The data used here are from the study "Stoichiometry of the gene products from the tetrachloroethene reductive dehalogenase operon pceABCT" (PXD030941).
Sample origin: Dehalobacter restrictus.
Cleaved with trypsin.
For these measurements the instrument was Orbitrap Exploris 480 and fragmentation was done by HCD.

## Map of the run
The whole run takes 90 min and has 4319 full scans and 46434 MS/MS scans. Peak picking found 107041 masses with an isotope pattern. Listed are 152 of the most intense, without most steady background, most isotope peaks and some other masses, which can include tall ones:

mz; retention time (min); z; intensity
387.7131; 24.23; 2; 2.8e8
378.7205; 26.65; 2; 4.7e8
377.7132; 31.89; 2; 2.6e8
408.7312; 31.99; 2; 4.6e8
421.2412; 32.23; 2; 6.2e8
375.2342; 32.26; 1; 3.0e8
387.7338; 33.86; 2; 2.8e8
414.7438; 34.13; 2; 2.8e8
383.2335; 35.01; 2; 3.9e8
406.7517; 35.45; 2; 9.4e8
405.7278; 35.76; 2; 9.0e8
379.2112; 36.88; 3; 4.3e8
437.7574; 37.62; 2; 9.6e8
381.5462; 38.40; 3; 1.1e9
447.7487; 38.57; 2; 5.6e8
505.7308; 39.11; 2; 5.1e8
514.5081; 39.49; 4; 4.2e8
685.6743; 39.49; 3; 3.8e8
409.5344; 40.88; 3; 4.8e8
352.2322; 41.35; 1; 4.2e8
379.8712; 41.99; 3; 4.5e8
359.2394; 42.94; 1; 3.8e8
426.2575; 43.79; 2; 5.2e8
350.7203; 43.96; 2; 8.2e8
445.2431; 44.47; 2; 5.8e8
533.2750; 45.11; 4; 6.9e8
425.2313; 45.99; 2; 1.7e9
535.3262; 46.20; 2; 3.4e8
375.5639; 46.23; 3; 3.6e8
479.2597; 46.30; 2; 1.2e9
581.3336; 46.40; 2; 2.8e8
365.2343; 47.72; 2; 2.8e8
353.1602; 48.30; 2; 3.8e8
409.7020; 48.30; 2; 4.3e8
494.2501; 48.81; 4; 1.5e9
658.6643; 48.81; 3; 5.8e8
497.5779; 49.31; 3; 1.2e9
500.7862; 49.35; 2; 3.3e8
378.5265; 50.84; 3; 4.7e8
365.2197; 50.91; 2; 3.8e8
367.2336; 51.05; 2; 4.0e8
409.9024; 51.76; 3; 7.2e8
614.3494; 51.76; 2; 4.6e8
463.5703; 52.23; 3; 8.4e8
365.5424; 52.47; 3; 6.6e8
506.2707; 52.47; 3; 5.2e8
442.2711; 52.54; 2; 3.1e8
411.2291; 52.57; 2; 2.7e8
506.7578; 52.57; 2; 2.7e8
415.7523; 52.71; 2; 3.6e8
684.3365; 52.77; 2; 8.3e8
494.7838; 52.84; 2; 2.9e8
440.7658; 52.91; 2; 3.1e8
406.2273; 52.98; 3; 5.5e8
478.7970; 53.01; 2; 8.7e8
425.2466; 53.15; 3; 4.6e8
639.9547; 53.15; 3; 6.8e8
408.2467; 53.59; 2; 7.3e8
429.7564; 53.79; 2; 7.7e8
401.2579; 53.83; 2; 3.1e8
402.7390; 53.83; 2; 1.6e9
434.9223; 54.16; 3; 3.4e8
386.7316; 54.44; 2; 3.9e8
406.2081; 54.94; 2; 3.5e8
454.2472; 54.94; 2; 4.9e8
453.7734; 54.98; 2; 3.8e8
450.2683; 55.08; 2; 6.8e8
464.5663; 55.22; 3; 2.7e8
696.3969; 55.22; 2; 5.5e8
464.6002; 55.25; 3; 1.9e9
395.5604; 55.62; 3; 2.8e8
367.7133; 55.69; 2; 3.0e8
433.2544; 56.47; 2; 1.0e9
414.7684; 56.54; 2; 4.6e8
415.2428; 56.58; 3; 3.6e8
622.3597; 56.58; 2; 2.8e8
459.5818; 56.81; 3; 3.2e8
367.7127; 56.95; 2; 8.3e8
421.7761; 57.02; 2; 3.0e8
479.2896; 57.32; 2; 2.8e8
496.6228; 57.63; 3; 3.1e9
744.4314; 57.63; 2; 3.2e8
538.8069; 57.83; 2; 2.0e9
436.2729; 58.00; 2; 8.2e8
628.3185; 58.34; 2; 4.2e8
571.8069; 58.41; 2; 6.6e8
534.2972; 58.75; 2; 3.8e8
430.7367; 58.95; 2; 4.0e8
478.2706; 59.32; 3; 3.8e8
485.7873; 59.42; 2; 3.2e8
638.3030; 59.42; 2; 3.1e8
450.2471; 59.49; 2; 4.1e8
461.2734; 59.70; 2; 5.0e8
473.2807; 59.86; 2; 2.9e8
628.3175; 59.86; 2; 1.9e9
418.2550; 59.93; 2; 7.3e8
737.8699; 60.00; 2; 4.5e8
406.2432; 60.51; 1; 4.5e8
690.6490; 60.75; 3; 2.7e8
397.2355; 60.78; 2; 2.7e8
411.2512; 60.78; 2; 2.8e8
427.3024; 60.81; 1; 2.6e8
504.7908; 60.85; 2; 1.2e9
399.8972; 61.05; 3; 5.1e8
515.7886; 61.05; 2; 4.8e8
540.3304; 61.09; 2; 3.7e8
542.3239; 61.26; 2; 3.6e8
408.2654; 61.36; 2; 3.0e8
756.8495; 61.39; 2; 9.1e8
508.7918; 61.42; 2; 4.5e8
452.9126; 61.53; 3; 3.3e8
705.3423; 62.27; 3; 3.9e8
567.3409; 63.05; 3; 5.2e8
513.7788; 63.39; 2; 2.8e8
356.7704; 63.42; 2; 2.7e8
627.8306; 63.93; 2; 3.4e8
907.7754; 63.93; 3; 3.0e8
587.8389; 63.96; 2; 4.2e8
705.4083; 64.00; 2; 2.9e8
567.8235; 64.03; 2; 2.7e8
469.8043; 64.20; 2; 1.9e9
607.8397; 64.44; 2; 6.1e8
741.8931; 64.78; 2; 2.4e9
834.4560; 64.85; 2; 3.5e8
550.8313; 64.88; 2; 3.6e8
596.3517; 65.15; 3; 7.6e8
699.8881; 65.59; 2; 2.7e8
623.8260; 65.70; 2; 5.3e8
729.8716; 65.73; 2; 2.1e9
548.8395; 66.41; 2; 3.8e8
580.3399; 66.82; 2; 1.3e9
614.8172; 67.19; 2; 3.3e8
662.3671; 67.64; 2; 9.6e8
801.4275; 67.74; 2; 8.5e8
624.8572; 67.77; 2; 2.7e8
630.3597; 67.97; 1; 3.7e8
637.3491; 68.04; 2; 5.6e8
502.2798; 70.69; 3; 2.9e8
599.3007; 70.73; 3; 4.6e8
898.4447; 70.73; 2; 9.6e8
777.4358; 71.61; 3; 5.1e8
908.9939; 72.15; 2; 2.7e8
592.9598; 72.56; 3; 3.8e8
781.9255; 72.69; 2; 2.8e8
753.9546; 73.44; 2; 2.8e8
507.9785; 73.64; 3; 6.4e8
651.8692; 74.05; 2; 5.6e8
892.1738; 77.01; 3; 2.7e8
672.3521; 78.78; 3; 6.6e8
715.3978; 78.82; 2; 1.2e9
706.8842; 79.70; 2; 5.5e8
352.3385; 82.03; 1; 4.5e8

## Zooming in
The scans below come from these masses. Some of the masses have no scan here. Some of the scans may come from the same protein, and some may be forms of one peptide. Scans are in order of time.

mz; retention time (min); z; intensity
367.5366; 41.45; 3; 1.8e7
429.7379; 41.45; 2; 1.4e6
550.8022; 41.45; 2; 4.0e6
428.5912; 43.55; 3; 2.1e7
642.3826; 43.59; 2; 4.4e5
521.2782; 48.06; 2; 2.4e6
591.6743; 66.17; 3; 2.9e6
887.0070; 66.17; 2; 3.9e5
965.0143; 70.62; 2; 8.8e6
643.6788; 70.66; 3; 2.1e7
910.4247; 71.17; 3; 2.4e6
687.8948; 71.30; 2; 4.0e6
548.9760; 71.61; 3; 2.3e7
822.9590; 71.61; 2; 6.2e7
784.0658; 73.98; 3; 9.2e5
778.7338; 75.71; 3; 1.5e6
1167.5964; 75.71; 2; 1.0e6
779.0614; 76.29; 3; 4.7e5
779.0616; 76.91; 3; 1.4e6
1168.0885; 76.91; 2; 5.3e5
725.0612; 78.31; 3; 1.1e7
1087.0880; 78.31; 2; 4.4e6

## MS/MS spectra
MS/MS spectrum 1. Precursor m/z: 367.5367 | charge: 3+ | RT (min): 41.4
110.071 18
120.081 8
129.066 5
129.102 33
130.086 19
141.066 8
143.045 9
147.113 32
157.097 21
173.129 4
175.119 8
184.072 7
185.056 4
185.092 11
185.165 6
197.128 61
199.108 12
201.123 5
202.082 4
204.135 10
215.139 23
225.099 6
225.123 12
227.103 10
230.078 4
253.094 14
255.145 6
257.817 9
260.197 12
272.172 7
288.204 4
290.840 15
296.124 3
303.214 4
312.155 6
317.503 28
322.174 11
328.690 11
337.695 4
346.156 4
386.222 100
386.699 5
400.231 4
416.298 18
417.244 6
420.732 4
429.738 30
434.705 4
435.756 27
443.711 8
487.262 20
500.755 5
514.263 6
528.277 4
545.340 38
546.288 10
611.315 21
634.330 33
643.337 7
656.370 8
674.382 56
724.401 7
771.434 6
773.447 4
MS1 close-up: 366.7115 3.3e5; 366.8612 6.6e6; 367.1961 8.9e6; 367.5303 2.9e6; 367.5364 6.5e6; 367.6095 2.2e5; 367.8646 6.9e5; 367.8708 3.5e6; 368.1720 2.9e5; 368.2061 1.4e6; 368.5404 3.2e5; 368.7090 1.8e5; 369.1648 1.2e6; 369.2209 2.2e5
Putative peptide: ELSPEEIRK 99%
Source protein: Triosephosphate isomerase (tpiA, A0A857DL47)
Peak annotations: 129.102 is y(1)-18, 130.086 is y(1)-17, 147.113 is y(1), 157.097 is int. SP-28, 173.129 is int. LS-28, 185.092 is int. SP, 199.108 is int. PE-28, 201.123 is int. LS, 215.139 is a(2), 225.123 is b(2)-18, 227.103 is int. PE, 257.817 is y(6)(3+), 303.214 is y(2), 312.155 is b(3)-18, 328.690 is y(5)-18(2+), 337.695 is y(5)(2+), 386.222 is y(6)(2+), 416.298 is y(3), 420.732 is y(7)-18(2+), 429.738 is y(7)(2+), 528.277 is int. EEIR, 545.340 is y(4), 656.370 is y(5)-18, 674.382 is y(5), 771.434 is y(6)

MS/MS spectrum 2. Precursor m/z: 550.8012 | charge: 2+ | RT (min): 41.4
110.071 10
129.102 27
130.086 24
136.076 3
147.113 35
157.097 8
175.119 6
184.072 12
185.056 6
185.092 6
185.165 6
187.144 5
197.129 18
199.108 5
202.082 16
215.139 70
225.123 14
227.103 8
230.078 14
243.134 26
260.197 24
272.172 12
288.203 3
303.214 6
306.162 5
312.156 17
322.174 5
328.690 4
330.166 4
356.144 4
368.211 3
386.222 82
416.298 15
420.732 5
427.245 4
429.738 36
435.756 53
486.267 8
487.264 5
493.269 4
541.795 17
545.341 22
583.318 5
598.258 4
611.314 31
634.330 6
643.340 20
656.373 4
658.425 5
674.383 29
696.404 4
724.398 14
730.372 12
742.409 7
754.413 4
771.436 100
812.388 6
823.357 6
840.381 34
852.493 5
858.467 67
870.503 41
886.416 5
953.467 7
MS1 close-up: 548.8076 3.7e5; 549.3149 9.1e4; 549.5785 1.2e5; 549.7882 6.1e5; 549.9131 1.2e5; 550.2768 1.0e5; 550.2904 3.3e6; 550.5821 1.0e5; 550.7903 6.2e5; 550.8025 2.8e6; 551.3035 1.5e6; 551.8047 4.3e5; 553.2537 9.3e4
The same neutral mass as scan 1, in a different charge state and at about the same time. Recurring here: that scan's y(1), y(2), y(3), y(4), y(5), y(6), y(6)(2+) and y(7)(2+).
Putative peptide: ELSPEEIRK 99%
Source protein: Triosephosphate isomerase (tpiA, A0A857DL47)
Peak annotations: 129.102 is y(1)-18, 130.086 is y(1)-17, 147.113 is y(1), 157.097 is int. SP-28, 185.092 is int. SP, 199.108 is int. PE-28, 215.139 is a(2), 225.123 is b(2)-18, 227.103 is int. PE, 243.134 is b(2), 303.214 is y(2), 312.156 is b(3)-18, 328.690 is y(5)-18(2+), 330.166 is b(3), 356.144 is int. PEE, 386.222 is y(6)(2+), 416.298 is y(3), 420.732 is y(7)-18(2+), 429.738 is y(7)(2+), 541.795 is parent-18(2+), 545.341 is y(4), 656.373 is y(5)-18, 674.383 is y(5), 754.413 is y(6)-17, 771.436 is y(6), 858.467 is y(7)

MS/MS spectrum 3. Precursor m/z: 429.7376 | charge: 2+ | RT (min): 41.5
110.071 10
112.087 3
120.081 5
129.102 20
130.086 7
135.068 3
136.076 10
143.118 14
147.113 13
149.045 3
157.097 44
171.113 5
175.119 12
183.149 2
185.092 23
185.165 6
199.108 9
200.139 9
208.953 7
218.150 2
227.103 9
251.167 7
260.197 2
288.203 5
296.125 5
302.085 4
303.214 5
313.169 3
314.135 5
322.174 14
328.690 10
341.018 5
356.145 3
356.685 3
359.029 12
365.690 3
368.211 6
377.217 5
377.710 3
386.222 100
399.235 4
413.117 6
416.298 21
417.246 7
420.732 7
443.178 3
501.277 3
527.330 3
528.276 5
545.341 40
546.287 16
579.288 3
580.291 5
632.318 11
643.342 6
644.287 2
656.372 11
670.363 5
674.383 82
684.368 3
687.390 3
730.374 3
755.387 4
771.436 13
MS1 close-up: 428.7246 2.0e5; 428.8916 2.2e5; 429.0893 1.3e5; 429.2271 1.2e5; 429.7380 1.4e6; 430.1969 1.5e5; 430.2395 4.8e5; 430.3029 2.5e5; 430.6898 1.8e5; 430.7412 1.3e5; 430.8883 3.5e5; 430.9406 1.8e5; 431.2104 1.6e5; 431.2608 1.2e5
Compared with scan 2, this peptide measures about 242.13 Da lighter. The two peak together, so the shorter may have broken off the longer in the ion source. Shared peaks include scan 2's y(1), y(2), y(3), y(4), y(5), y(6) and y(6)(2+).
Putative peptide: SPEEIRK 99%
Source protein: Triosephosphate isomerase (tpiA, A0A857DL47)
Peak annotations: 112.087 is Imm-R-17, 129.102 is y(1)-18, 130.086 is y(1)-17, 147.113 is y(1), 157.097 is a(2), 185.092 is b(2), 199.108 is int. PE-28, 227.103 is int. PE, 296.125 is b(3)-18, 303.214 is y(2), 314.135 is b(3), 328.690 is y(5)-18(2+), 356.145 is int. PEE, 356.685 is b(6)(2+), 377.217 is y(6)-18(2+), 377.710 is y(6)-17(2+), 386.222 is y(6)(2+), 399.235 is int. EIR, 416.298 is y(3), 420.732 is parent-18(2+), 443.178 is b(4), 527.330 is y(4)-18, 528.276 is int. EEIR, 545.341 is y(4), 656.372 is y(5)-18, 674.383 is y(5), 771.436 is y(6)

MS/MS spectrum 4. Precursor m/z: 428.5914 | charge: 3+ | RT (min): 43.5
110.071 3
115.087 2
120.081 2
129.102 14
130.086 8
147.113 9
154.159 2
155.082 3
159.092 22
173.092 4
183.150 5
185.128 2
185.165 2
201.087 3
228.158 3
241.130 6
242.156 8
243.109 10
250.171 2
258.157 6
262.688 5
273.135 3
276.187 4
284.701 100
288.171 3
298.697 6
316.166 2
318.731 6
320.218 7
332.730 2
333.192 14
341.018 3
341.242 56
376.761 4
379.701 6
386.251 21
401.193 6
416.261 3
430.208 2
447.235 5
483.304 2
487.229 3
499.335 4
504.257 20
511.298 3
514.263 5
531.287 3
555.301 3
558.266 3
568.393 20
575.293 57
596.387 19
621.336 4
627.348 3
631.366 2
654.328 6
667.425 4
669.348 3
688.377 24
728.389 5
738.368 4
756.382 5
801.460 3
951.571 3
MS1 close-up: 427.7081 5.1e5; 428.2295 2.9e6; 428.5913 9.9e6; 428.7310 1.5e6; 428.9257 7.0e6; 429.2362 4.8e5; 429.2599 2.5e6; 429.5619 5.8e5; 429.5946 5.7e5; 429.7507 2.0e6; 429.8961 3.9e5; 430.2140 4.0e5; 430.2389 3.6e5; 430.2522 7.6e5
Putative peptide: TRKPIIAGNWK 99%
Source protein: Triosephosphate isomerase (tpiA, A0A857DL47)
Peak annotations: 129.102 is y(1)-18, 130.086 is y(1)-17, 147.113 is y(1), 159.092 is Imm-W, 185.128 is int. IA, 241.130 is b(2)-17, 242.156 is b(4)(2+), 243.109 is int. AGN, 258.157 is b(2), 298.697 is b(5)(2+), 316.166 is y(2)-17, 333.192 is y(2), 386.251 is b(3), 430.208 is y(3)-17, 447.235 is y(3), 483.304 is b(4), 487.229 is y(4)-17, 504.257 is y(4), 558.266 is y(5)-17, 568.393 is a(5), 575.293 is y(5), 596.387 is b(5), 688.377 is y(6), 801.460 is y(7), 951.571 is b(9)
Likely also present: VREELEDGIAR, charge 3, m/z 429.56; its peaks: 416.261 is y(4), 514.263 is b(4), 531.287 is y(5), 627.348 is b(5)

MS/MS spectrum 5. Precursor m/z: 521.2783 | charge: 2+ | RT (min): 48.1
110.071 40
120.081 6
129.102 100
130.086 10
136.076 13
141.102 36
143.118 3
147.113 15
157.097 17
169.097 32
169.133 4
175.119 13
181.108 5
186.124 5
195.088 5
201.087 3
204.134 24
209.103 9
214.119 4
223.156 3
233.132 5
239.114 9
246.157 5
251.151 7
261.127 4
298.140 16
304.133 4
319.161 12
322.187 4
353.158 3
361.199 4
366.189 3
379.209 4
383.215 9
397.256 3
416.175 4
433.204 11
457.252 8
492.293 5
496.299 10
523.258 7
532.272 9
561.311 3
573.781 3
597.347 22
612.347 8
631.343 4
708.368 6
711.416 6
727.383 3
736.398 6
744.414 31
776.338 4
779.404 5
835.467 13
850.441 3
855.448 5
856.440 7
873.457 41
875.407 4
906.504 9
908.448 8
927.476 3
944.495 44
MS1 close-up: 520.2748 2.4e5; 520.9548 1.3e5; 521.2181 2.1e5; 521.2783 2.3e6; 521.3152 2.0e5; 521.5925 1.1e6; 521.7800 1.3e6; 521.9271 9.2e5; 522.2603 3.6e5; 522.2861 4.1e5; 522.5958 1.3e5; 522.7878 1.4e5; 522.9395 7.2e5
Putative peptide: none found
Seems to contain ions of: HLQISEAAVSQHIK, charge 3, m/z 520.95; its peaks: 147.113 is y(1), 251.151 is b(2), 379.209 is b(3), 397.256 is y(3), 492.293 is b(4), 612.347 is y(5), 708.368 is b(6), 711.416 is y(6), 779.404 is b(7), 850.441 is b(8)

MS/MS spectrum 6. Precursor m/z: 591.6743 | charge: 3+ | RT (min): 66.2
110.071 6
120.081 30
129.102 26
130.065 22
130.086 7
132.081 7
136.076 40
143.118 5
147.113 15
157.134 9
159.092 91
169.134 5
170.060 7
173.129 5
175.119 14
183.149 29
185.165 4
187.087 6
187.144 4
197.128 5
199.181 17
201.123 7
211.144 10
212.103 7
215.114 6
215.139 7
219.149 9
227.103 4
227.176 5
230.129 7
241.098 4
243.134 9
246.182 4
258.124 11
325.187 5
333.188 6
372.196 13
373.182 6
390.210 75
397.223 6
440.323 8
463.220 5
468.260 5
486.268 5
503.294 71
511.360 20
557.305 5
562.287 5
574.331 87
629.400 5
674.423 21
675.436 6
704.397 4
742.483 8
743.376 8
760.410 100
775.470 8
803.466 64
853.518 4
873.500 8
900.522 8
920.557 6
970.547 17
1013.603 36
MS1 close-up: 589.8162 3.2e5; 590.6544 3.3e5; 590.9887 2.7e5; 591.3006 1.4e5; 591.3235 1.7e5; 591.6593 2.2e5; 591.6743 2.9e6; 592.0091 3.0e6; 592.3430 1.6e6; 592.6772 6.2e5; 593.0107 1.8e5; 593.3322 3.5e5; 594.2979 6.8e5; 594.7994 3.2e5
Putative peptide: KIVVAYEPIWAIGTGR 99%
Source protein: Triosephosphate isomerase (tpiA, A0A857DL47)
Peak annotations: 136.076 is Imm-Y, 159.092 is Imm-W, 175.119 is y(1), 183.149 is int. PI-28, 211.144 is int. PI, 215.114 is y(2)-17, 227.103 is int. EP, 230.129 is int. WA-28, 258.124 is int. WA, 333.188 is y(3), 372.196 is y(4)-18, 373.182 is y(4)-17, 390.210 is y(4), 397.223 is int. PIW, 440.323 is b(4), 463.220 is int. VAYE, 468.260 is int. PIWA, 486.268 is y(5)-17, 503.294 is y(5), 511.360 is b(5), 557.305 is y(6)-17, 574.331 is y(6), 674.423 is b(6), 760.410 is y(7), 775.470 is a(7), 803.466 is b(7), 873.500 is y(8), 900.522 is b(8), 970.547 is y(9), 1013.603 is b(9)

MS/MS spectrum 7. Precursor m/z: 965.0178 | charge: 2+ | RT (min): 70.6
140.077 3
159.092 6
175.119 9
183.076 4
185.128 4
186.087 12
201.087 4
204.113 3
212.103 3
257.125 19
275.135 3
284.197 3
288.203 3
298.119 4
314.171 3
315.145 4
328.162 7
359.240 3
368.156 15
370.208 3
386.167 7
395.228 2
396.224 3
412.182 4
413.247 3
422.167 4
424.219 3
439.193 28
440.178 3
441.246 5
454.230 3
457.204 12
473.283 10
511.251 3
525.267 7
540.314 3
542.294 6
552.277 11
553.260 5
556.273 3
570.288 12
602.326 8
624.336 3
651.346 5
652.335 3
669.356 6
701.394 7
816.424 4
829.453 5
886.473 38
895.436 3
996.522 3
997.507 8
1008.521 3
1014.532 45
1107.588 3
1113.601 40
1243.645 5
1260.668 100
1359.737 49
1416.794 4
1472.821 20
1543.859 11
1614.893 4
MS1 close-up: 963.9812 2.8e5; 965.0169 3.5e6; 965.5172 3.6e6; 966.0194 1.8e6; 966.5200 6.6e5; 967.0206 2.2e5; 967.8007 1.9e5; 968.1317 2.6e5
Putative peptide: EAGQALVFVQGQVENALR 99%
Source protein: Triosephosphate isomerase (tpiA, A0A857DL47)
Peak annotations: 175.119 is y(1), 183.076 is b(2)-18, 185.128 is int. AL, 186.087 is int. GQ, 201.087 is b(2), 257.125 is int. AGQ, 284.197 is int. ALV, 288.203 is y(2), 328.162 is int. AGQA, 359.240 is y(3), 368.156 is b(4)-18, 370.208 is int. GQAL, 386.167 is b(4), 439.193 is b(5)-18, 440.178 is b(5)-17, 457.204 is b(5), 473.283 is y(4), 542.294 is a(6), 552.277 is b(6)-18, 553.260 is b(6)-17, 570.288 is b(6), 602.326 is y(5), 651.346 is b(7)-18, 652.335 is b(7)-17, 669.356 is b(7), 701.394 is y(6), 816.424 is b(8), 829.453 is y(7), 886.473 is y(8), 996.522 is y(9)-18, 997.507 is y(9)-17, 1014.532 is y(9), 1113.601 is y(10), 1243.645 is y(11)-17, 1260.668 is y(11), 1359.737 is y(12), 1472.821 is y(13), 1543.859 is y(14)

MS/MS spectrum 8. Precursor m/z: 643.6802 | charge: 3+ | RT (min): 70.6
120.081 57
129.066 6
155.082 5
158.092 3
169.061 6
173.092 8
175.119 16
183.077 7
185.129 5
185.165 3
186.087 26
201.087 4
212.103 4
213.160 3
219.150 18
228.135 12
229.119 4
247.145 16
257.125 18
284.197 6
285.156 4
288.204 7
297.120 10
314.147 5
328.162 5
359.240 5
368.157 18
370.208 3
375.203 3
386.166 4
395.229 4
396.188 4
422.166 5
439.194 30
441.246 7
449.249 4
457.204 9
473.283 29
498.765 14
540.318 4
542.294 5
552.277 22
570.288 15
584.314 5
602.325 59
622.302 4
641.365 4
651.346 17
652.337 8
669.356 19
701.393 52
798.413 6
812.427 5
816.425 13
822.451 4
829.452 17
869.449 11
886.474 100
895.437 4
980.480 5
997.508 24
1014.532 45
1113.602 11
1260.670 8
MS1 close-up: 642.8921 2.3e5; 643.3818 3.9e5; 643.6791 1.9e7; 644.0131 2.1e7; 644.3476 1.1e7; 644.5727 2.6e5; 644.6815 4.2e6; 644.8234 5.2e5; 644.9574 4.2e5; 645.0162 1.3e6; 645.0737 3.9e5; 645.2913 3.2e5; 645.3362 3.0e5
Same neutral mass as scan 7, at another charge and at about the same time. The peaks in common include that scan's y(4), y(5), y(6), y(7), y(8), y(9), y(10) and y(11).
Putative peptide: EAGQALVFVQGQVENALR 99%
Source protein: Triosephosphate isomerase (tpiA, A0A857DL47)
Peak annotations: 120.081 is Imm-F, 129.066 is int. AG, 158.092 is y(1)-17, 173.092 is a(2), 175.119 is y(1), 183.077 is b(2)-18, 185.129 is int. AL, 185.165 is int. LV-28, 186.087 is int. GQ, 201.087 is b(2), 213.160 is int. LV, 219.150 is int. VF-28, 228.135 is int. VQ, 229.119 is int. VE, 247.145 is int. VF, 257.125 is int. AGQ, 284.197 is int. ALV, 285.156 is int. VQG, 288.204 is y(2), 314.147 is int. QGQ, 328.162 is int. AGQA, 359.240 is y(3), 368.157 is b(4)-18, 370.208 is int. GQAL, 375.203 is int. FVQ, 386.166 is b(4), 439.194 is b(5)-18, 457.204 is b(5), 473.283 is y(4), 498.765 is y(9)-18(2+), 542.294 is a(6), 552.277 is b(6)-18, 570.288 is b(6), 584.314 is y(5)-18, 602.325 is y(5), 641.365 is a(7), 651.346 is b(7)-18, 669.356 is b(7), 701.393 is y(6), 798.413 is b(8)-18, 812.427 is y(7)-17, 816.425 is b(8), 829.452 is y(7), 869.449 is y(8)-17, 886.474 is y(8), 997.508 is y(9)-17, 1014.532 is y(9), 1113.602 is y(10), 1260.670 is y(11)

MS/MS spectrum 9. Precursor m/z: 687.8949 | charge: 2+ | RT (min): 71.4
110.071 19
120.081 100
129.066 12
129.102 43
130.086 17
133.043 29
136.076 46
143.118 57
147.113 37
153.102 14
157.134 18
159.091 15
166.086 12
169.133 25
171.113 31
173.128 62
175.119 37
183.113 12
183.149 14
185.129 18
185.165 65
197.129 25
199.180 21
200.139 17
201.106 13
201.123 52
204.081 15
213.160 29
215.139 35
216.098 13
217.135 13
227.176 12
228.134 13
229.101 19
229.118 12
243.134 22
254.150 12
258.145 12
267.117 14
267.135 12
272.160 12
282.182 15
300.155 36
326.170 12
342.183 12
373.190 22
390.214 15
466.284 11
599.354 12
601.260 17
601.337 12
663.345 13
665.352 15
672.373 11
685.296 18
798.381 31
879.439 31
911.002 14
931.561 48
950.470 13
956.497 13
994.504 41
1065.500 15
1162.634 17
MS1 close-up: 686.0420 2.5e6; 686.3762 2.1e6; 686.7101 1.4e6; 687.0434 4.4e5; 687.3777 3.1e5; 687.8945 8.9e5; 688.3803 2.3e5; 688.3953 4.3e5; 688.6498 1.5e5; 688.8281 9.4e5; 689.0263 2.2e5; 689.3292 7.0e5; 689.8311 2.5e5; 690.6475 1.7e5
Putative peptide: VIC(+57.02)APFTALAALK 55%
Source protein: Triosephosphate isomerase (tpiA, A0A857DL47), if the peptide is right
Peak annotations: 120.081 is Imm-F, 129.102 is y(1)-18, 130.086 is y(1)-17, 133.043 is Imm-C(cam), 147.113 is y(1), 185.165 is a(2), 213.160 is b(2), 373.190 is b(3), 466.284 is y(9)(2+), 601.337 is int. PFTALA, 931.561 is y(9), 1162.634 is y(11)

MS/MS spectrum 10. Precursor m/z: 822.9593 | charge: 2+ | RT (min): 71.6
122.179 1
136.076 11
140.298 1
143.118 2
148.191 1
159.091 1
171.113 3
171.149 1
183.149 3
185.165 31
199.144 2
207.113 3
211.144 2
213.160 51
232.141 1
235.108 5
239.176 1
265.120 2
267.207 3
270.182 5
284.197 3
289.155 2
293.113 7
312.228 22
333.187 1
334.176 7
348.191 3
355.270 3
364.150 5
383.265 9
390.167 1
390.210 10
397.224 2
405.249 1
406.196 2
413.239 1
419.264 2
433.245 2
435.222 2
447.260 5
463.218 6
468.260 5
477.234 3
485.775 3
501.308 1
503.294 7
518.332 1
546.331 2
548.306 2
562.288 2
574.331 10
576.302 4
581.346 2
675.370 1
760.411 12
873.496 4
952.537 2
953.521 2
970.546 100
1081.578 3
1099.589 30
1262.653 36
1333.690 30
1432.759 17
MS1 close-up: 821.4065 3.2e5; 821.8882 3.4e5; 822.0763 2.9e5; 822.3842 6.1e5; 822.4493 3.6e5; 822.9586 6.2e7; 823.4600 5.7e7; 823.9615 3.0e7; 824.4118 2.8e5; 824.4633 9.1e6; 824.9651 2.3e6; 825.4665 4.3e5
Relative to scan 6, this peptide measures about 128.10 Da lighter. Recurring here: that scan's y(3), y(4), y(5), y(6), y(7), y(8) and y(9). Shifted by that mass: that scan's b(4) to 312.228 (b(3) here), b(5) to 383.265 (b(4) here), b(6) to 546.331 (b(5) here), b(7) to 675.370 (b(6) here).
Putative peptide: IVVAYEPIWAIGTGR 99%
Source protein: Triosephosphate isomerase (tpiA, A0A857DL47)
Peak annotations: 136.076 is Imm-Y, 143.118 is int. VA-28, 159.091 is Imm-W, 171.113 is int. VA, 171.149 is int. VV-28, 183.149 is int. PI-28, 185.165 is a(2), 199.144 is int. VV, 207.113 is int. AY-28, 211.144 is int. PI, 213.160 is b(2), 232.141 is y(2), 235.108 is int. AY, 265.120 is int. YE-28, 270.182 is int. VVA, 293.113 is int. YE, 312.228 is b(3), 333.187 is y(3), 334.176 is int. VAY, 355.270 is a(4), 364.150 is int. AYE, 383.265 is b(4), 390.167 is int. YEP, 390.210 is y(4), 397.224 is int. PIW, 433.245 is int. VVAY, 463.218 is int. VAYE, 468.260 is int. PIWA, 485.775 is y(9)(2+), 503.294 is y(5), 518.332 is a(5), 546.331 is b(5), 574.331 is y(6), 581.346 is int. PIWAI, 675.370 is b(6), 760.411 is y(7), 873.496 is y(8), 952.537 is y(9)-18, 953.521 is y(9)-17, 970.546 is y(9), 1081.578 is y(10)-18, 1099.589 is y(10), 1262.653 is y(11), 1333.690 is y(12), 1432.759 is y(13)

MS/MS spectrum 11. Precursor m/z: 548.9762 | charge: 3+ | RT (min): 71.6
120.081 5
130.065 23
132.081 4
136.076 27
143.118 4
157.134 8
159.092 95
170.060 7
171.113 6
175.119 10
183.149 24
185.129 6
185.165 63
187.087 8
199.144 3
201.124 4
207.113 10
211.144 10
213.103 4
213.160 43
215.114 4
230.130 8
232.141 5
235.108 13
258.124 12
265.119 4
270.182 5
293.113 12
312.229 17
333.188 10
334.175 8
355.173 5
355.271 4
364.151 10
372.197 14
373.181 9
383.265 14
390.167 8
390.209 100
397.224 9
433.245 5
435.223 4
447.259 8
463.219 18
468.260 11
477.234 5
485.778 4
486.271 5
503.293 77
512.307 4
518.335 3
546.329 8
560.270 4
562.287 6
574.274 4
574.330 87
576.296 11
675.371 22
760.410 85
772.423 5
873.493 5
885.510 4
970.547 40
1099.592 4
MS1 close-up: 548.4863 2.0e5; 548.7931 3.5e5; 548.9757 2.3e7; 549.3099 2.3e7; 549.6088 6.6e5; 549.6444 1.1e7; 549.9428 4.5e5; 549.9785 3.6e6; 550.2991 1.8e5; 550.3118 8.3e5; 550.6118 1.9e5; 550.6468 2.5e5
Same neutral mass as scan 10, at another charge and at about the same time. The peaks in common include that scan's y(4), y(5), y(6), y(7), y(8), y(9), y(9)(2+) and y(10).
Putative peptide: IVVAYEPIWAIGTGR 99%
Source protein: Triosephosphate isomerase (tpiA, A0A857DL47)
Peak annotations: 136.076 is Imm-Y, 143.118 is int. VA-28, 157.134 is int. AI-28, 159.092 is Imm-W, 171.113 is int. VA, 175.119 is y(1), 183.149 is int. PI-28, 185.129 is int. AI, 185.165 is a(2), 199.144 is int. VV, 207.113 is int. AY-28, 211.144 is int. PI, 213.160 is b(2), 215.114 is y(2)-17, 230.130 is int. WA-28, 232.141 is y(2), 235.108 is int. AY, 258.124 is int. WA, 265.119 is int. YE-28, 270.182 is int. VVA, 293.113 is int. YE, 312.229 is b(3), 333.188 is y(3), 334.175 is int. VAY, 355.271 is a(4), 364.151 is int. AYE, 372.197 is y(4)-18, 373.181 is y(4)-17, 383.265 is b(4), 390.167 is int. YEP, 390.209 is y(4), 397.224 is int. PIW, 433.245 is int. VVAY, 463.219 is int. VAYE, 468.260 is int. PIWA, 485.778 is y(9)(2+), 486.271 is y(5)-17, 503.293 is y(5), 518.335 is a(5), 546.329 is b(5), 574.330 is y(6), 675.371 is b(6), 760.410 is y(7), 772.423 is b(7), 873.493 is y(8), 885.510 is b(8), 970.547 is y(9), 1099.592 is y(10)

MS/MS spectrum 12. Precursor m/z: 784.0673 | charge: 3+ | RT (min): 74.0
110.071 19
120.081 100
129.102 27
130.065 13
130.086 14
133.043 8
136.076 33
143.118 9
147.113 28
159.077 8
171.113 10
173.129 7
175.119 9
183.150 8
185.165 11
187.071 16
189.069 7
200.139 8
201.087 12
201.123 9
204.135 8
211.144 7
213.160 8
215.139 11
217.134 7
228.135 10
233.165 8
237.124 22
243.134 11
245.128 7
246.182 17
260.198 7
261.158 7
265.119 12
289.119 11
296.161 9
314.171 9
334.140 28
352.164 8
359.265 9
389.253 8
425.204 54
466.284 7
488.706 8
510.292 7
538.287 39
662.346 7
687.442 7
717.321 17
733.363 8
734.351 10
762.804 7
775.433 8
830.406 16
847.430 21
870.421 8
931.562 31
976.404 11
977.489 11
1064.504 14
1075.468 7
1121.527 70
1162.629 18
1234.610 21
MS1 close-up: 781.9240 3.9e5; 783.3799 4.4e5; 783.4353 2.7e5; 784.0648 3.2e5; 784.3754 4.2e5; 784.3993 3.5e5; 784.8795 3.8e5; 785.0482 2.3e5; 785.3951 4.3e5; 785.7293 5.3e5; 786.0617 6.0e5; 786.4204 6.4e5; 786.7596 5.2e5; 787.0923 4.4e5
Putative peptide: LENGTNAEM(+15.99)VIC(+57.02)APFTALAALK 90%
Source protein: Triosephosphate isomerase (tpiA, A0A857DL47)
Peak annotations: 120.081 is Imm-F, 129.102 is y(1)-18, 130.086 is y(1)-17, 133.043 is Imm-C(cam), 147.113 is y(1), 215.139 is a(2), 243.134 is b(2), 260.198 is y(2), 466.284 is y(9)(2+), 687.442 is y(7), 931.562 is y(9), 976.404 is b(9), 1075.468 is b(10), 1162.629 is y(11)
Likely also present: DAFLGSFLYEYSR, charge 2, m/z 784.37; its peaks: 175.119 is y(1), 187.071 is b(2), 334.140 is b(3), 717.321 is y(5), 830.406 is y(6), 1064.504 is y(8), 1121.527 is y(9), 1234.610 is y(10)

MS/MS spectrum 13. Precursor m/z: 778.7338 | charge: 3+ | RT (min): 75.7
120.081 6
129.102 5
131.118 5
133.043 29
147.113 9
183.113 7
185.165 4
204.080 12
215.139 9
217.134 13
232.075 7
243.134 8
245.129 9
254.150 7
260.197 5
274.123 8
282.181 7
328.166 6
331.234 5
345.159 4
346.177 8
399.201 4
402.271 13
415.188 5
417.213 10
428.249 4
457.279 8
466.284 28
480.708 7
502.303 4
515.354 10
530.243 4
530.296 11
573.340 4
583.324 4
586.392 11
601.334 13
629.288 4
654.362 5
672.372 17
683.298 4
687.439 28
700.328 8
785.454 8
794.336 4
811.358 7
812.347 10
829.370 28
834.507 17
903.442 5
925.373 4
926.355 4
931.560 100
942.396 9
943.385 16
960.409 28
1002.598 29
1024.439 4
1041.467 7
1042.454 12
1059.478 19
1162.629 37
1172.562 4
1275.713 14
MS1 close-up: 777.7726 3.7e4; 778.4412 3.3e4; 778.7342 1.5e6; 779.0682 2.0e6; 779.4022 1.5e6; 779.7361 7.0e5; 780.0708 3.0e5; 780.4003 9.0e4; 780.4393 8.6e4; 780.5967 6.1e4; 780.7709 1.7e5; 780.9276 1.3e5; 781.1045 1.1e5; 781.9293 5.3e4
Compared with scan 12, the neutral mass is about 16.00 Da lighter. Shared peaks include scan 12's b(2), y(1), y(2), y(7), y(9), y(9)(2+) and y(11). Shifted by that mass: that scan's b(9) to 960.409, b(10) to 1059.478.
Putative peptide: LENGTNAEMVIC(+57.02)APFTALAALK 99%
Source protein: Triosephosphate isomerase (tpiA, A0A857DL47)
Peak annotations: 120.081 is Imm-F, 129.102 is y(1)-18, 133.043 is Imm-C(cam), 147.113 is y(1), 204.080 is int. C(+57.02)A-28, 215.139 is a(2), 217.134 is int. PF-28, 232.075 is int. C(+57.02)A, 243.134 is b(2), 245.129 is int. PF, 260.197 is y(2), 274.123 is int. IC(+57.02), 328.166 is int. PFT-18, 331.234 is y(3), 345.159 is int. IC(+57.02)A, 346.177 is int. PFT, 402.271 is y(4), 417.213 is int. APFT, 457.279 is y(9)-18(2+), 466.284 is y(9)(2+), 515.354 is y(5), 530.296 is int. PFTAL, 586.392 is y(6), 601.334 is int. PFTALA, 629.288 is b(6), 683.298 is b(7)-17, 687.439 is y(7), 700.328 is b(7), 811.358 is b(8)-18, 812.347 is b(8)-17, 829.370 is b(8), 834.507 is y(8), 931.560 is y(9), 942.396 is b(9)-18, 943.385 is b(9)-17, 960.409 is b(9), 1002.598 is y(10), 1041.467 is b(10)-18, 1042.454 is b(10)-17, 1059.478 is b(10), 1162.629 is y(11), 1172.562 is b(11), 1275.713 is y(12)

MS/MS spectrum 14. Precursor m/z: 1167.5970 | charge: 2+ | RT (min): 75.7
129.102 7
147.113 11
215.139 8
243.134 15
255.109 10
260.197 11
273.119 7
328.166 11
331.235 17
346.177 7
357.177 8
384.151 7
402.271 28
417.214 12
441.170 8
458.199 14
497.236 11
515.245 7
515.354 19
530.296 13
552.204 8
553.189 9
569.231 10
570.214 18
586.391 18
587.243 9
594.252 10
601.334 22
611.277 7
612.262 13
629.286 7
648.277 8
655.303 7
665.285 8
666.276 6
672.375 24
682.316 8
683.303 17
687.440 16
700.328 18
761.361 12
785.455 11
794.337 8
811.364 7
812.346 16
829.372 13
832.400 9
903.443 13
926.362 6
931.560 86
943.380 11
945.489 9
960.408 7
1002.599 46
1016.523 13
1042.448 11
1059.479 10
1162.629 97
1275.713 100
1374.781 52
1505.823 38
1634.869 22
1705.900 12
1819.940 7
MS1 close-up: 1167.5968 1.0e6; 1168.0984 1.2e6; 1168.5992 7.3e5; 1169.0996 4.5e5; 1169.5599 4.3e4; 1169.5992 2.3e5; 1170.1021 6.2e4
Same neutral mass as scan 13, at another charge and at about the same time. Recurring here: that scan's y(4), y(5), y(6), y(7), y(9), y(10), y(11) and y(12).
Putative peptide: LENGTNAEMVIC(+57.02)APFTALAALK 99%
Source protein: Triosephosphate isomerase (tpiA, A0A857DL47)
Peak annotations: 129.102 is y(1)-18, 147.113 is y(1), 215.139 is a(2), 243.134 is b(2), 255.109 is int. NGT-18, 260.197 is y(2), 273.119 is int. NGT, 328.166 is int. PFT-18, 331.235 is y(3), 346.177 is int. PFT, 357.177 is b(3), 402.271 is y(4), 417.214 is int. APFT, 497.236 is b(5)-18, 515.245 is b(5), 515.354 is y(5), 530.296 is int. PFTAL, 586.391 is y(6), 601.334 is int. PFTALA, 611.277 is b(6)-18, 612.262 is b(6)-17, 629.286 is b(6), 682.316 is b(7)-18, 683.303 is b(7)-17, 687.440 is y(7), 700.328 is b(7), 811.364 is b(8)-18, 812.346 is b(8)-17, 829.372 is b(8), 931.560 is y(9), 943.380 is b(9)-17, 960.408 is b(9), 1002.599 is y(10), 1042.448 is b(10)-17, 1059.479 is b(10), 1162.629 is y(11), 1275.713 is y(12), 1374.781 is y(13), 1505.823 is y(14), 1634.869 is y(15), 1705.900 is y(16), 1819.940 is y(17)

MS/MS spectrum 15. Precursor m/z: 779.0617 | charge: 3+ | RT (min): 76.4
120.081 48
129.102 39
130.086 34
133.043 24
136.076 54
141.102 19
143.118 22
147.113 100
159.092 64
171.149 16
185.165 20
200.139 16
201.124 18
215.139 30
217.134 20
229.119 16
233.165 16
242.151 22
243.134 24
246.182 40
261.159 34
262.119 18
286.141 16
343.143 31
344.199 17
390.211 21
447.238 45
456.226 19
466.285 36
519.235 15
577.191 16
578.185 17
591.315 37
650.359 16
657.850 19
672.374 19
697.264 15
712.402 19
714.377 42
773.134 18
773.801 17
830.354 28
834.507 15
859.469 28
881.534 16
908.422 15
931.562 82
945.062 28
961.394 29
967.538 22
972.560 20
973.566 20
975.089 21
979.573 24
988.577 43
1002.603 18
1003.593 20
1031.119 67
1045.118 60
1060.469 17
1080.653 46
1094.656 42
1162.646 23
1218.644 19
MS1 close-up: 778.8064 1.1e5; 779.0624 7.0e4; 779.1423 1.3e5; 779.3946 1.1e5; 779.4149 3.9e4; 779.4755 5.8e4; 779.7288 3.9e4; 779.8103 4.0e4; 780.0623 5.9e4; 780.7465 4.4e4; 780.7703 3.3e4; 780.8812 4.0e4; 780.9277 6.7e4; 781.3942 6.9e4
Compared with scan 13, this peptide measures about 0.98 Da heavier. The peaks in common include that scan's b(2), y(1), y(8), y(9), y(9)(2+) and y(10). Moved by the same mass: that scan's b(8) to 830.354, b(9) to 961.394, b(10) to 1060.469.
Putative peptide: LEN(+0.98)GTNAEMVIC(+57.02)APFTALAALK 70%; or LENGTN(+0.98)AEMVIC(+57.02)APFTALAALK 20%
Source protein: Triosephosphate isomerase (tpiA, A0A857DL47)
Peak annotations (best match): 120.081 is Imm-F, 129.102 is y(1)-18, 130.086 is y(1)-17, 133.043 is Imm-C(cam), 147.113 is y(1), 215.139 is a(2), 243.134 is b(2), 344.199 is int. MVI, 466.285 is y(9)(2+), 830.354 is b(8), 834.507 is y(8), 931.562 is y(9), 961.394 is b(9), 1002.603 is y(10), 1060.469 is b(10)

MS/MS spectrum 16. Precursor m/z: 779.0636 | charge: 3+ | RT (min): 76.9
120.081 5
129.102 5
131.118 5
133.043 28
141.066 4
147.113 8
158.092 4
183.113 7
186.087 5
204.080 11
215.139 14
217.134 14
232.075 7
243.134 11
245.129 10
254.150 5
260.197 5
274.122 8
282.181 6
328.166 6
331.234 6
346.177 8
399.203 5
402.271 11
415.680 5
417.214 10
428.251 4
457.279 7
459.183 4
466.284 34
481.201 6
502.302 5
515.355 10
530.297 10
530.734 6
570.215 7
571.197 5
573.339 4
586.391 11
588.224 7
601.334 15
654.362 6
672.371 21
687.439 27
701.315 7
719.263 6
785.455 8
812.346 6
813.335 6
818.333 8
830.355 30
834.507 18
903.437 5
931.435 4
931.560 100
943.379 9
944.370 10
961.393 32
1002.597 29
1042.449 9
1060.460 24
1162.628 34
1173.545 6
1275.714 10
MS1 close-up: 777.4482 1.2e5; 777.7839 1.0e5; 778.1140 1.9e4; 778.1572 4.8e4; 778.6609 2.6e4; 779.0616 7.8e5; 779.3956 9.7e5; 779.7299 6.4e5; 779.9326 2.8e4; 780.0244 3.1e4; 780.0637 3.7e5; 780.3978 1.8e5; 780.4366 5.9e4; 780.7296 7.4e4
Relative to scan 13, the neutral mass is about 0.99 Da heavier. Recurring here: scan 13's y(6), y(7), y(8), y(9), y(9)(2+), y(10), y(11) and y(12). Moved by the same mass: scan 13's b(7) to 701.315, b(8) to 830.355, b(9) to 961.393, b(10) to 1060.460, b(11) to 1173.545.
Putative peptide: LEN(+0.98)GTNAEMVIC(+57.02)APFTALAALK 75%; or LENGTN(+0.98)AEMVIC(+57.02)APFTALAALK 15%
Source protein: Triosephosphate isomerase (tpiA, A0A857DL47)
Peak annotations (best match): 120.081 is Imm-F, 129.102 is y(1)-18, 133.043 is Imm-C(cam), 147.113 is y(1), 158.092 is int. NA-28, 186.087 is int. NA, 204.080 is int. C(+57.02)A-28, 215.139 is a(2), 217.134 is int. PF-28, 232.075 is int. C(+57.02)A, 243.134 is b(2), 245.129 is int. PF, 260.197 is y(2), 274.122 is int. IC(+57.02), 328.166 is int. PFT-18, 331.234 is y(3), 346.177 is int. PFT, 402.271 is y(4), 417.214 is int. APFT, 457.279 is y(9)-18(2+), 466.284 is y(9)(2+), 515.355 is y(5), 530.297 is int. PFTAL, 586.391 is y(6), 601.334 is int. PFTALA, 687.439 is y(7), 701.315 is b(7), 812.346 is b(8)-18, 830.355 is b(8), 834.507 is y(8), 931.560 is y(9), 943.379 is b(9)-18, 944.370 is b(9)-17, 961.393 is b(9), 1002.597 is y(10), 1042.449 is b(10)-18, 1060.460 is b(10), 1162.628 is y(11), 1173.545 is b(11), 1275.714 is y(12)

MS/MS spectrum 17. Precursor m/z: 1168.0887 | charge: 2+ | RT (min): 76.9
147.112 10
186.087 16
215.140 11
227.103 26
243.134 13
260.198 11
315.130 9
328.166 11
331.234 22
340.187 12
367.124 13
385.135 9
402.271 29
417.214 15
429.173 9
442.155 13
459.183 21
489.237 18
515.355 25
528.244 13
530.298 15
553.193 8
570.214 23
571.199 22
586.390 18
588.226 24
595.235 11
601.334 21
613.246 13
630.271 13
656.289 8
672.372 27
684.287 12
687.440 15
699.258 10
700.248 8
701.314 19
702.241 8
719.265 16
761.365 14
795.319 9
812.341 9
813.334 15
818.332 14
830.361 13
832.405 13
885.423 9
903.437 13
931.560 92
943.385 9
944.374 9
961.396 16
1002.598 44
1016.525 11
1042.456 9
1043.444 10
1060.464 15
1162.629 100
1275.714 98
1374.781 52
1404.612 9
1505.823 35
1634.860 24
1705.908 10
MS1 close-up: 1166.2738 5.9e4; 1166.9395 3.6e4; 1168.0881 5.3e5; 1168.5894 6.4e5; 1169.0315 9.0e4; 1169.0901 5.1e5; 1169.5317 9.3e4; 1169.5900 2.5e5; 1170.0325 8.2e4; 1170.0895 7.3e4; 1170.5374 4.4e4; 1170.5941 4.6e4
Against scan 13, this peptide measures about 0.98 Da heavier. The peaks in common include that scan's y(4), y(5), y(6), y(7), y(9), y(10), y(11) and y(12). Moved by the same mass: scan 13's b(6) to 630.271, b(7) to 701.314, b(9) to 961.396, b(10) to 1060.464.
Putative peptide: LEN(+0.98)GTNAEMVIC(+57.02)APFTALAALK 95%
Source protein: Triosephosphate isomerase (tpiA, A0A857DL47)
Peak annotations: 147.112 is y(1), 186.087 is int. NA, 215.140 is a(2), 243.134 is b(2), 260.198 is y(2), 315.130 is int. NAE, 331.234 is y(3), 402.271 is y(4), 417.214 is int. APFT, 515.355 is y(5), 530.298 is int. PFTAL, 586.390 is y(6), 601.334 is int. PFTALA, 613.246 is b(6)-17, 630.271 is b(6), 684.287 is b(7)-17, 687.440 is y(7), 701.314 is b(7), 812.341 is b(8)-18, 813.334 is b(8)-17, 931.560 is y(9), 943.385 is b(9)-18, 944.374 is b(9)-17, 961.396 is b(9), 1002.598 is y(10), 1042.456 is b(10)-18, 1043.444 is b(10)-17, 1060.464 is b(10), 1162.629 is y(11), 1275.714 is y(12), 1374.781 is y(13), 1404.612 is b(13), 1505.823 is y(14), 1634.860 is y(15), 1705.908 is y(16)

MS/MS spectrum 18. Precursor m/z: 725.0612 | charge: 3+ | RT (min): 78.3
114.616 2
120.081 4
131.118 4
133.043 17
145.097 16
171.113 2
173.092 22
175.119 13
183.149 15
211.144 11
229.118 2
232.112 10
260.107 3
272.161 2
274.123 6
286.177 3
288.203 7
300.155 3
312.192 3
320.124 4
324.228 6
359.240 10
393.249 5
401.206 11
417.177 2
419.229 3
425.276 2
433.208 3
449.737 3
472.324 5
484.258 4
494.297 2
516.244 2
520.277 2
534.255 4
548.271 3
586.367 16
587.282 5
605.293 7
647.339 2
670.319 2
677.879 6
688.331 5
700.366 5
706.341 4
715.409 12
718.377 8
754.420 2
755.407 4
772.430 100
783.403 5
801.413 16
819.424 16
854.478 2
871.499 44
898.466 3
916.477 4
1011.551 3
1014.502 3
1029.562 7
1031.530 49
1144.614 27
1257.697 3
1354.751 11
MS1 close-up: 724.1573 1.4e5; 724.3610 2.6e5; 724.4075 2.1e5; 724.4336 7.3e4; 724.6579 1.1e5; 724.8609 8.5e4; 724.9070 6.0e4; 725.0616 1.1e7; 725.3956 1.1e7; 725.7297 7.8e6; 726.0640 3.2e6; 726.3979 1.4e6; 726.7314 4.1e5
Putative peptide: TALDFGLTPILC(+57.02)VGENLALR 99%
Source protein: Triosephosphate isomerase (tpiA, A0A857DL47)
Peak annotations: 120.081 is Imm-F, 133.043 is Imm-C(cam), 145.097 is a(2), 171.113 is int. GL, 173.092 is b(2), 175.119 is y(1), 183.149 is int. PI-28, 211.144 is int. PI, 229.118 is int. LD, 232.112 is int. C(+57.02)V-28, 260.107 is int. C(+57.02)V, 272.161 is int. GLT, 274.123 is int. LC(+57.02), 286.177 is b(3), 288.203 is y(2), 300.155 is int. ALD, 312.192 is int. LTP, 320.124 is int. DFG, 324.228 is int. PIL, 359.240 is y(3), 401.206 is b(4), 419.229 is int. FGLT, 425.276 is int. LTPI, 433.208 is int. LDFG, 472.324 is y(4), 484.258 is int. PILC(+57.02), 520.277 is a(5), 548.271 is b(5), 586.367 is y(5), 587.282 is b(6)-18, 605.293 is b(6), 677.879 is y(12)(2+), 700.366 is b(7)-18, 715.409 is y(6), 718.377 is b(7), 754.420 is y(7)-18, 755.407 is y(7)-17, 772.430 is y(7), 801.413 is b(8)-18, 819.424 is b(8), 854.478 is y(8)-17, 871.499 is y(8), 898.466 is b(9)-18, 916.477 is b(9), 1011.551 is b(10)-18, 1014.502 is y(9)-17, 1029.562 is b(10), 1031.530 is y(9), 1144.614 is y(10), 1257.697 is y(11), 1354.751 is y(12)

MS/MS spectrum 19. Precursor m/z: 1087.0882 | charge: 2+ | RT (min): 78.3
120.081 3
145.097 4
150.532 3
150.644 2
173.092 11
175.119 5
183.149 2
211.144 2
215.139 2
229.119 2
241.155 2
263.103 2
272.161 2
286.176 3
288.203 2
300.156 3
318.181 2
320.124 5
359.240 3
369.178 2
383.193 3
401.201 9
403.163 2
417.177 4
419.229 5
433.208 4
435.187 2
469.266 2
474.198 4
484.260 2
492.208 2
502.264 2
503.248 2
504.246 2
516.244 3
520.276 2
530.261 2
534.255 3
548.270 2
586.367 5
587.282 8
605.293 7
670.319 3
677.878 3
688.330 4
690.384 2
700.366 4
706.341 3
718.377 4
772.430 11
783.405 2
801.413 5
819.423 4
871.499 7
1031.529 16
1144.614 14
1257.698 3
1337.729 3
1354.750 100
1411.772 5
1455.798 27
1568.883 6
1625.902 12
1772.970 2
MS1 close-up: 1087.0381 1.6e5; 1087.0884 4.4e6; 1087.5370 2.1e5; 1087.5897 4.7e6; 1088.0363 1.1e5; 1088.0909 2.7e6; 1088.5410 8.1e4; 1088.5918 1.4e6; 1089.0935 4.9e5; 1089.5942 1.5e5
Same neutral mass as scan 18, in a different charge state and at about the same time. Recurring here: that scan's y(5), y(7), y(8), y(9), y(10), y(11), y(12) and y(12)(2+).
Putative peptide: TALDFGLTPILC(+57.02)VGENLALR 99%
Source protein: Triosephosphate isomerase (tpiA, A0A857DL47)
Peak annotations: 120.081 is Imm-F, 145.097 is a(2), 173.092 is b(2), 175.119 is y(1), 183.149 is int. PI-28, 211.144 is int. PI, 215.139 is int. LT, 229.119 is int. LD, 263.103 is int. DF, 272.161 is int. GLT, 286.176 is b(3), 288.203 is y(2), 300.156 is int. ALD, 318.181 is int. FGL, 320.124 is int. DFG, 359.240 is y(3), 383.193 is b(4)-18, 401.201 is b(4), 419.229 is int. FGLT, 433.208 is int. LDFG, 484.260 is int. PILC(+57.02), 520.276 is a(5), 530.261 is b(5)-18, 548.270 is b(5), 586.367 is y(5), 587.282 is b(6)-18, 605.293 is b(6), 677.878 is y(12)(2+), 690.384 is a(7), 700.366 is b(7)-18, 718.377 is b(7), 772.430 is y(7), 801.413 is b(8)-18, 819.423 is b(8), 871.499 is y(8), 1031.529 is y(9), 1144.614 is y(10), 1257.698 is y(11), 1337.729 is y(12)-17, 1354.750 is y(12), 1455.798 is y(13), 1568.883 is y(14), 1625.902 is y(15), 1772.970 is y(16)

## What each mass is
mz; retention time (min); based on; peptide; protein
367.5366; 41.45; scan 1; ELSPEEIRK; tpiA
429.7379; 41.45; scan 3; SPEEIRK; tpiA
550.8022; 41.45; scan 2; ELSPEEIRK; tpiA
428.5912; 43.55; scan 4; TRKPIIAGNWK; tpiA
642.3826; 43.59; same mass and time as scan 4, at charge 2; TRKPIIAGNWK; tpiA
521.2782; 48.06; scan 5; unknown; -
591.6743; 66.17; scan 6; KIVVAYEPIWAIGTGR; tpiA
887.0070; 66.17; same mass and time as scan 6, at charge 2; KIVVAYEPIWAIGTGR; tpiA
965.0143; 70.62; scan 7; EAGQALVFVQGQVENALR; tpiA
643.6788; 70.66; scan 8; EAGQALVFVQGQVENALR; tpiA
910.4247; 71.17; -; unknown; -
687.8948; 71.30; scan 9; VIC(+57.02)APFTALAALK (uncertain); tpiA, if the peptide is right
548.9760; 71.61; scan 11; IVVAYEPIWAIGTGR; tpiA
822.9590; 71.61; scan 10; IVVAYEPIWAIGTGR; tpiA
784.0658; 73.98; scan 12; LENGTNAEM(+15.99)VIC(+57.02)APFTALAALK; tpiA
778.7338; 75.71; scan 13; LENGTNAEMVIC(+57.02)APFTALAALK; tpiA
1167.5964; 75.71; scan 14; LENGTNAEMVIC(+57.02)APFTALAALK; tpiA
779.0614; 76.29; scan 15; LEN(+0.98)GTNAEMVIC(+57.02)APFTALAALK (site uncertain); tpiA
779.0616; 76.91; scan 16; LEN(+0.98)GTNAEMVIC(+57.02)APFTALAALK (site uncertain); tpiA
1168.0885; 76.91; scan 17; LEN(+0.98)GTNAEMVIC(+57.02)APFTALAALK; tpiA
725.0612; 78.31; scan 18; TALDFGLTPILC(+57.02)VGENLALR; tpiA
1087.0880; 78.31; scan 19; TALDFGLTPILC(+57.02)VGENLALR; tpiA

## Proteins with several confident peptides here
- Scans 1, 2, 3, 4, 6, 7, 8, 10, 11, 12, 13, 14, 15, 16, 17, 18 and 19: 8 peptides of Triosephosphate isomerase (tpiA, A0A857DL47). These scans cover residues 2-12, 34-55 and 119-180 of its 254 residues. Scan 9 may belong here too.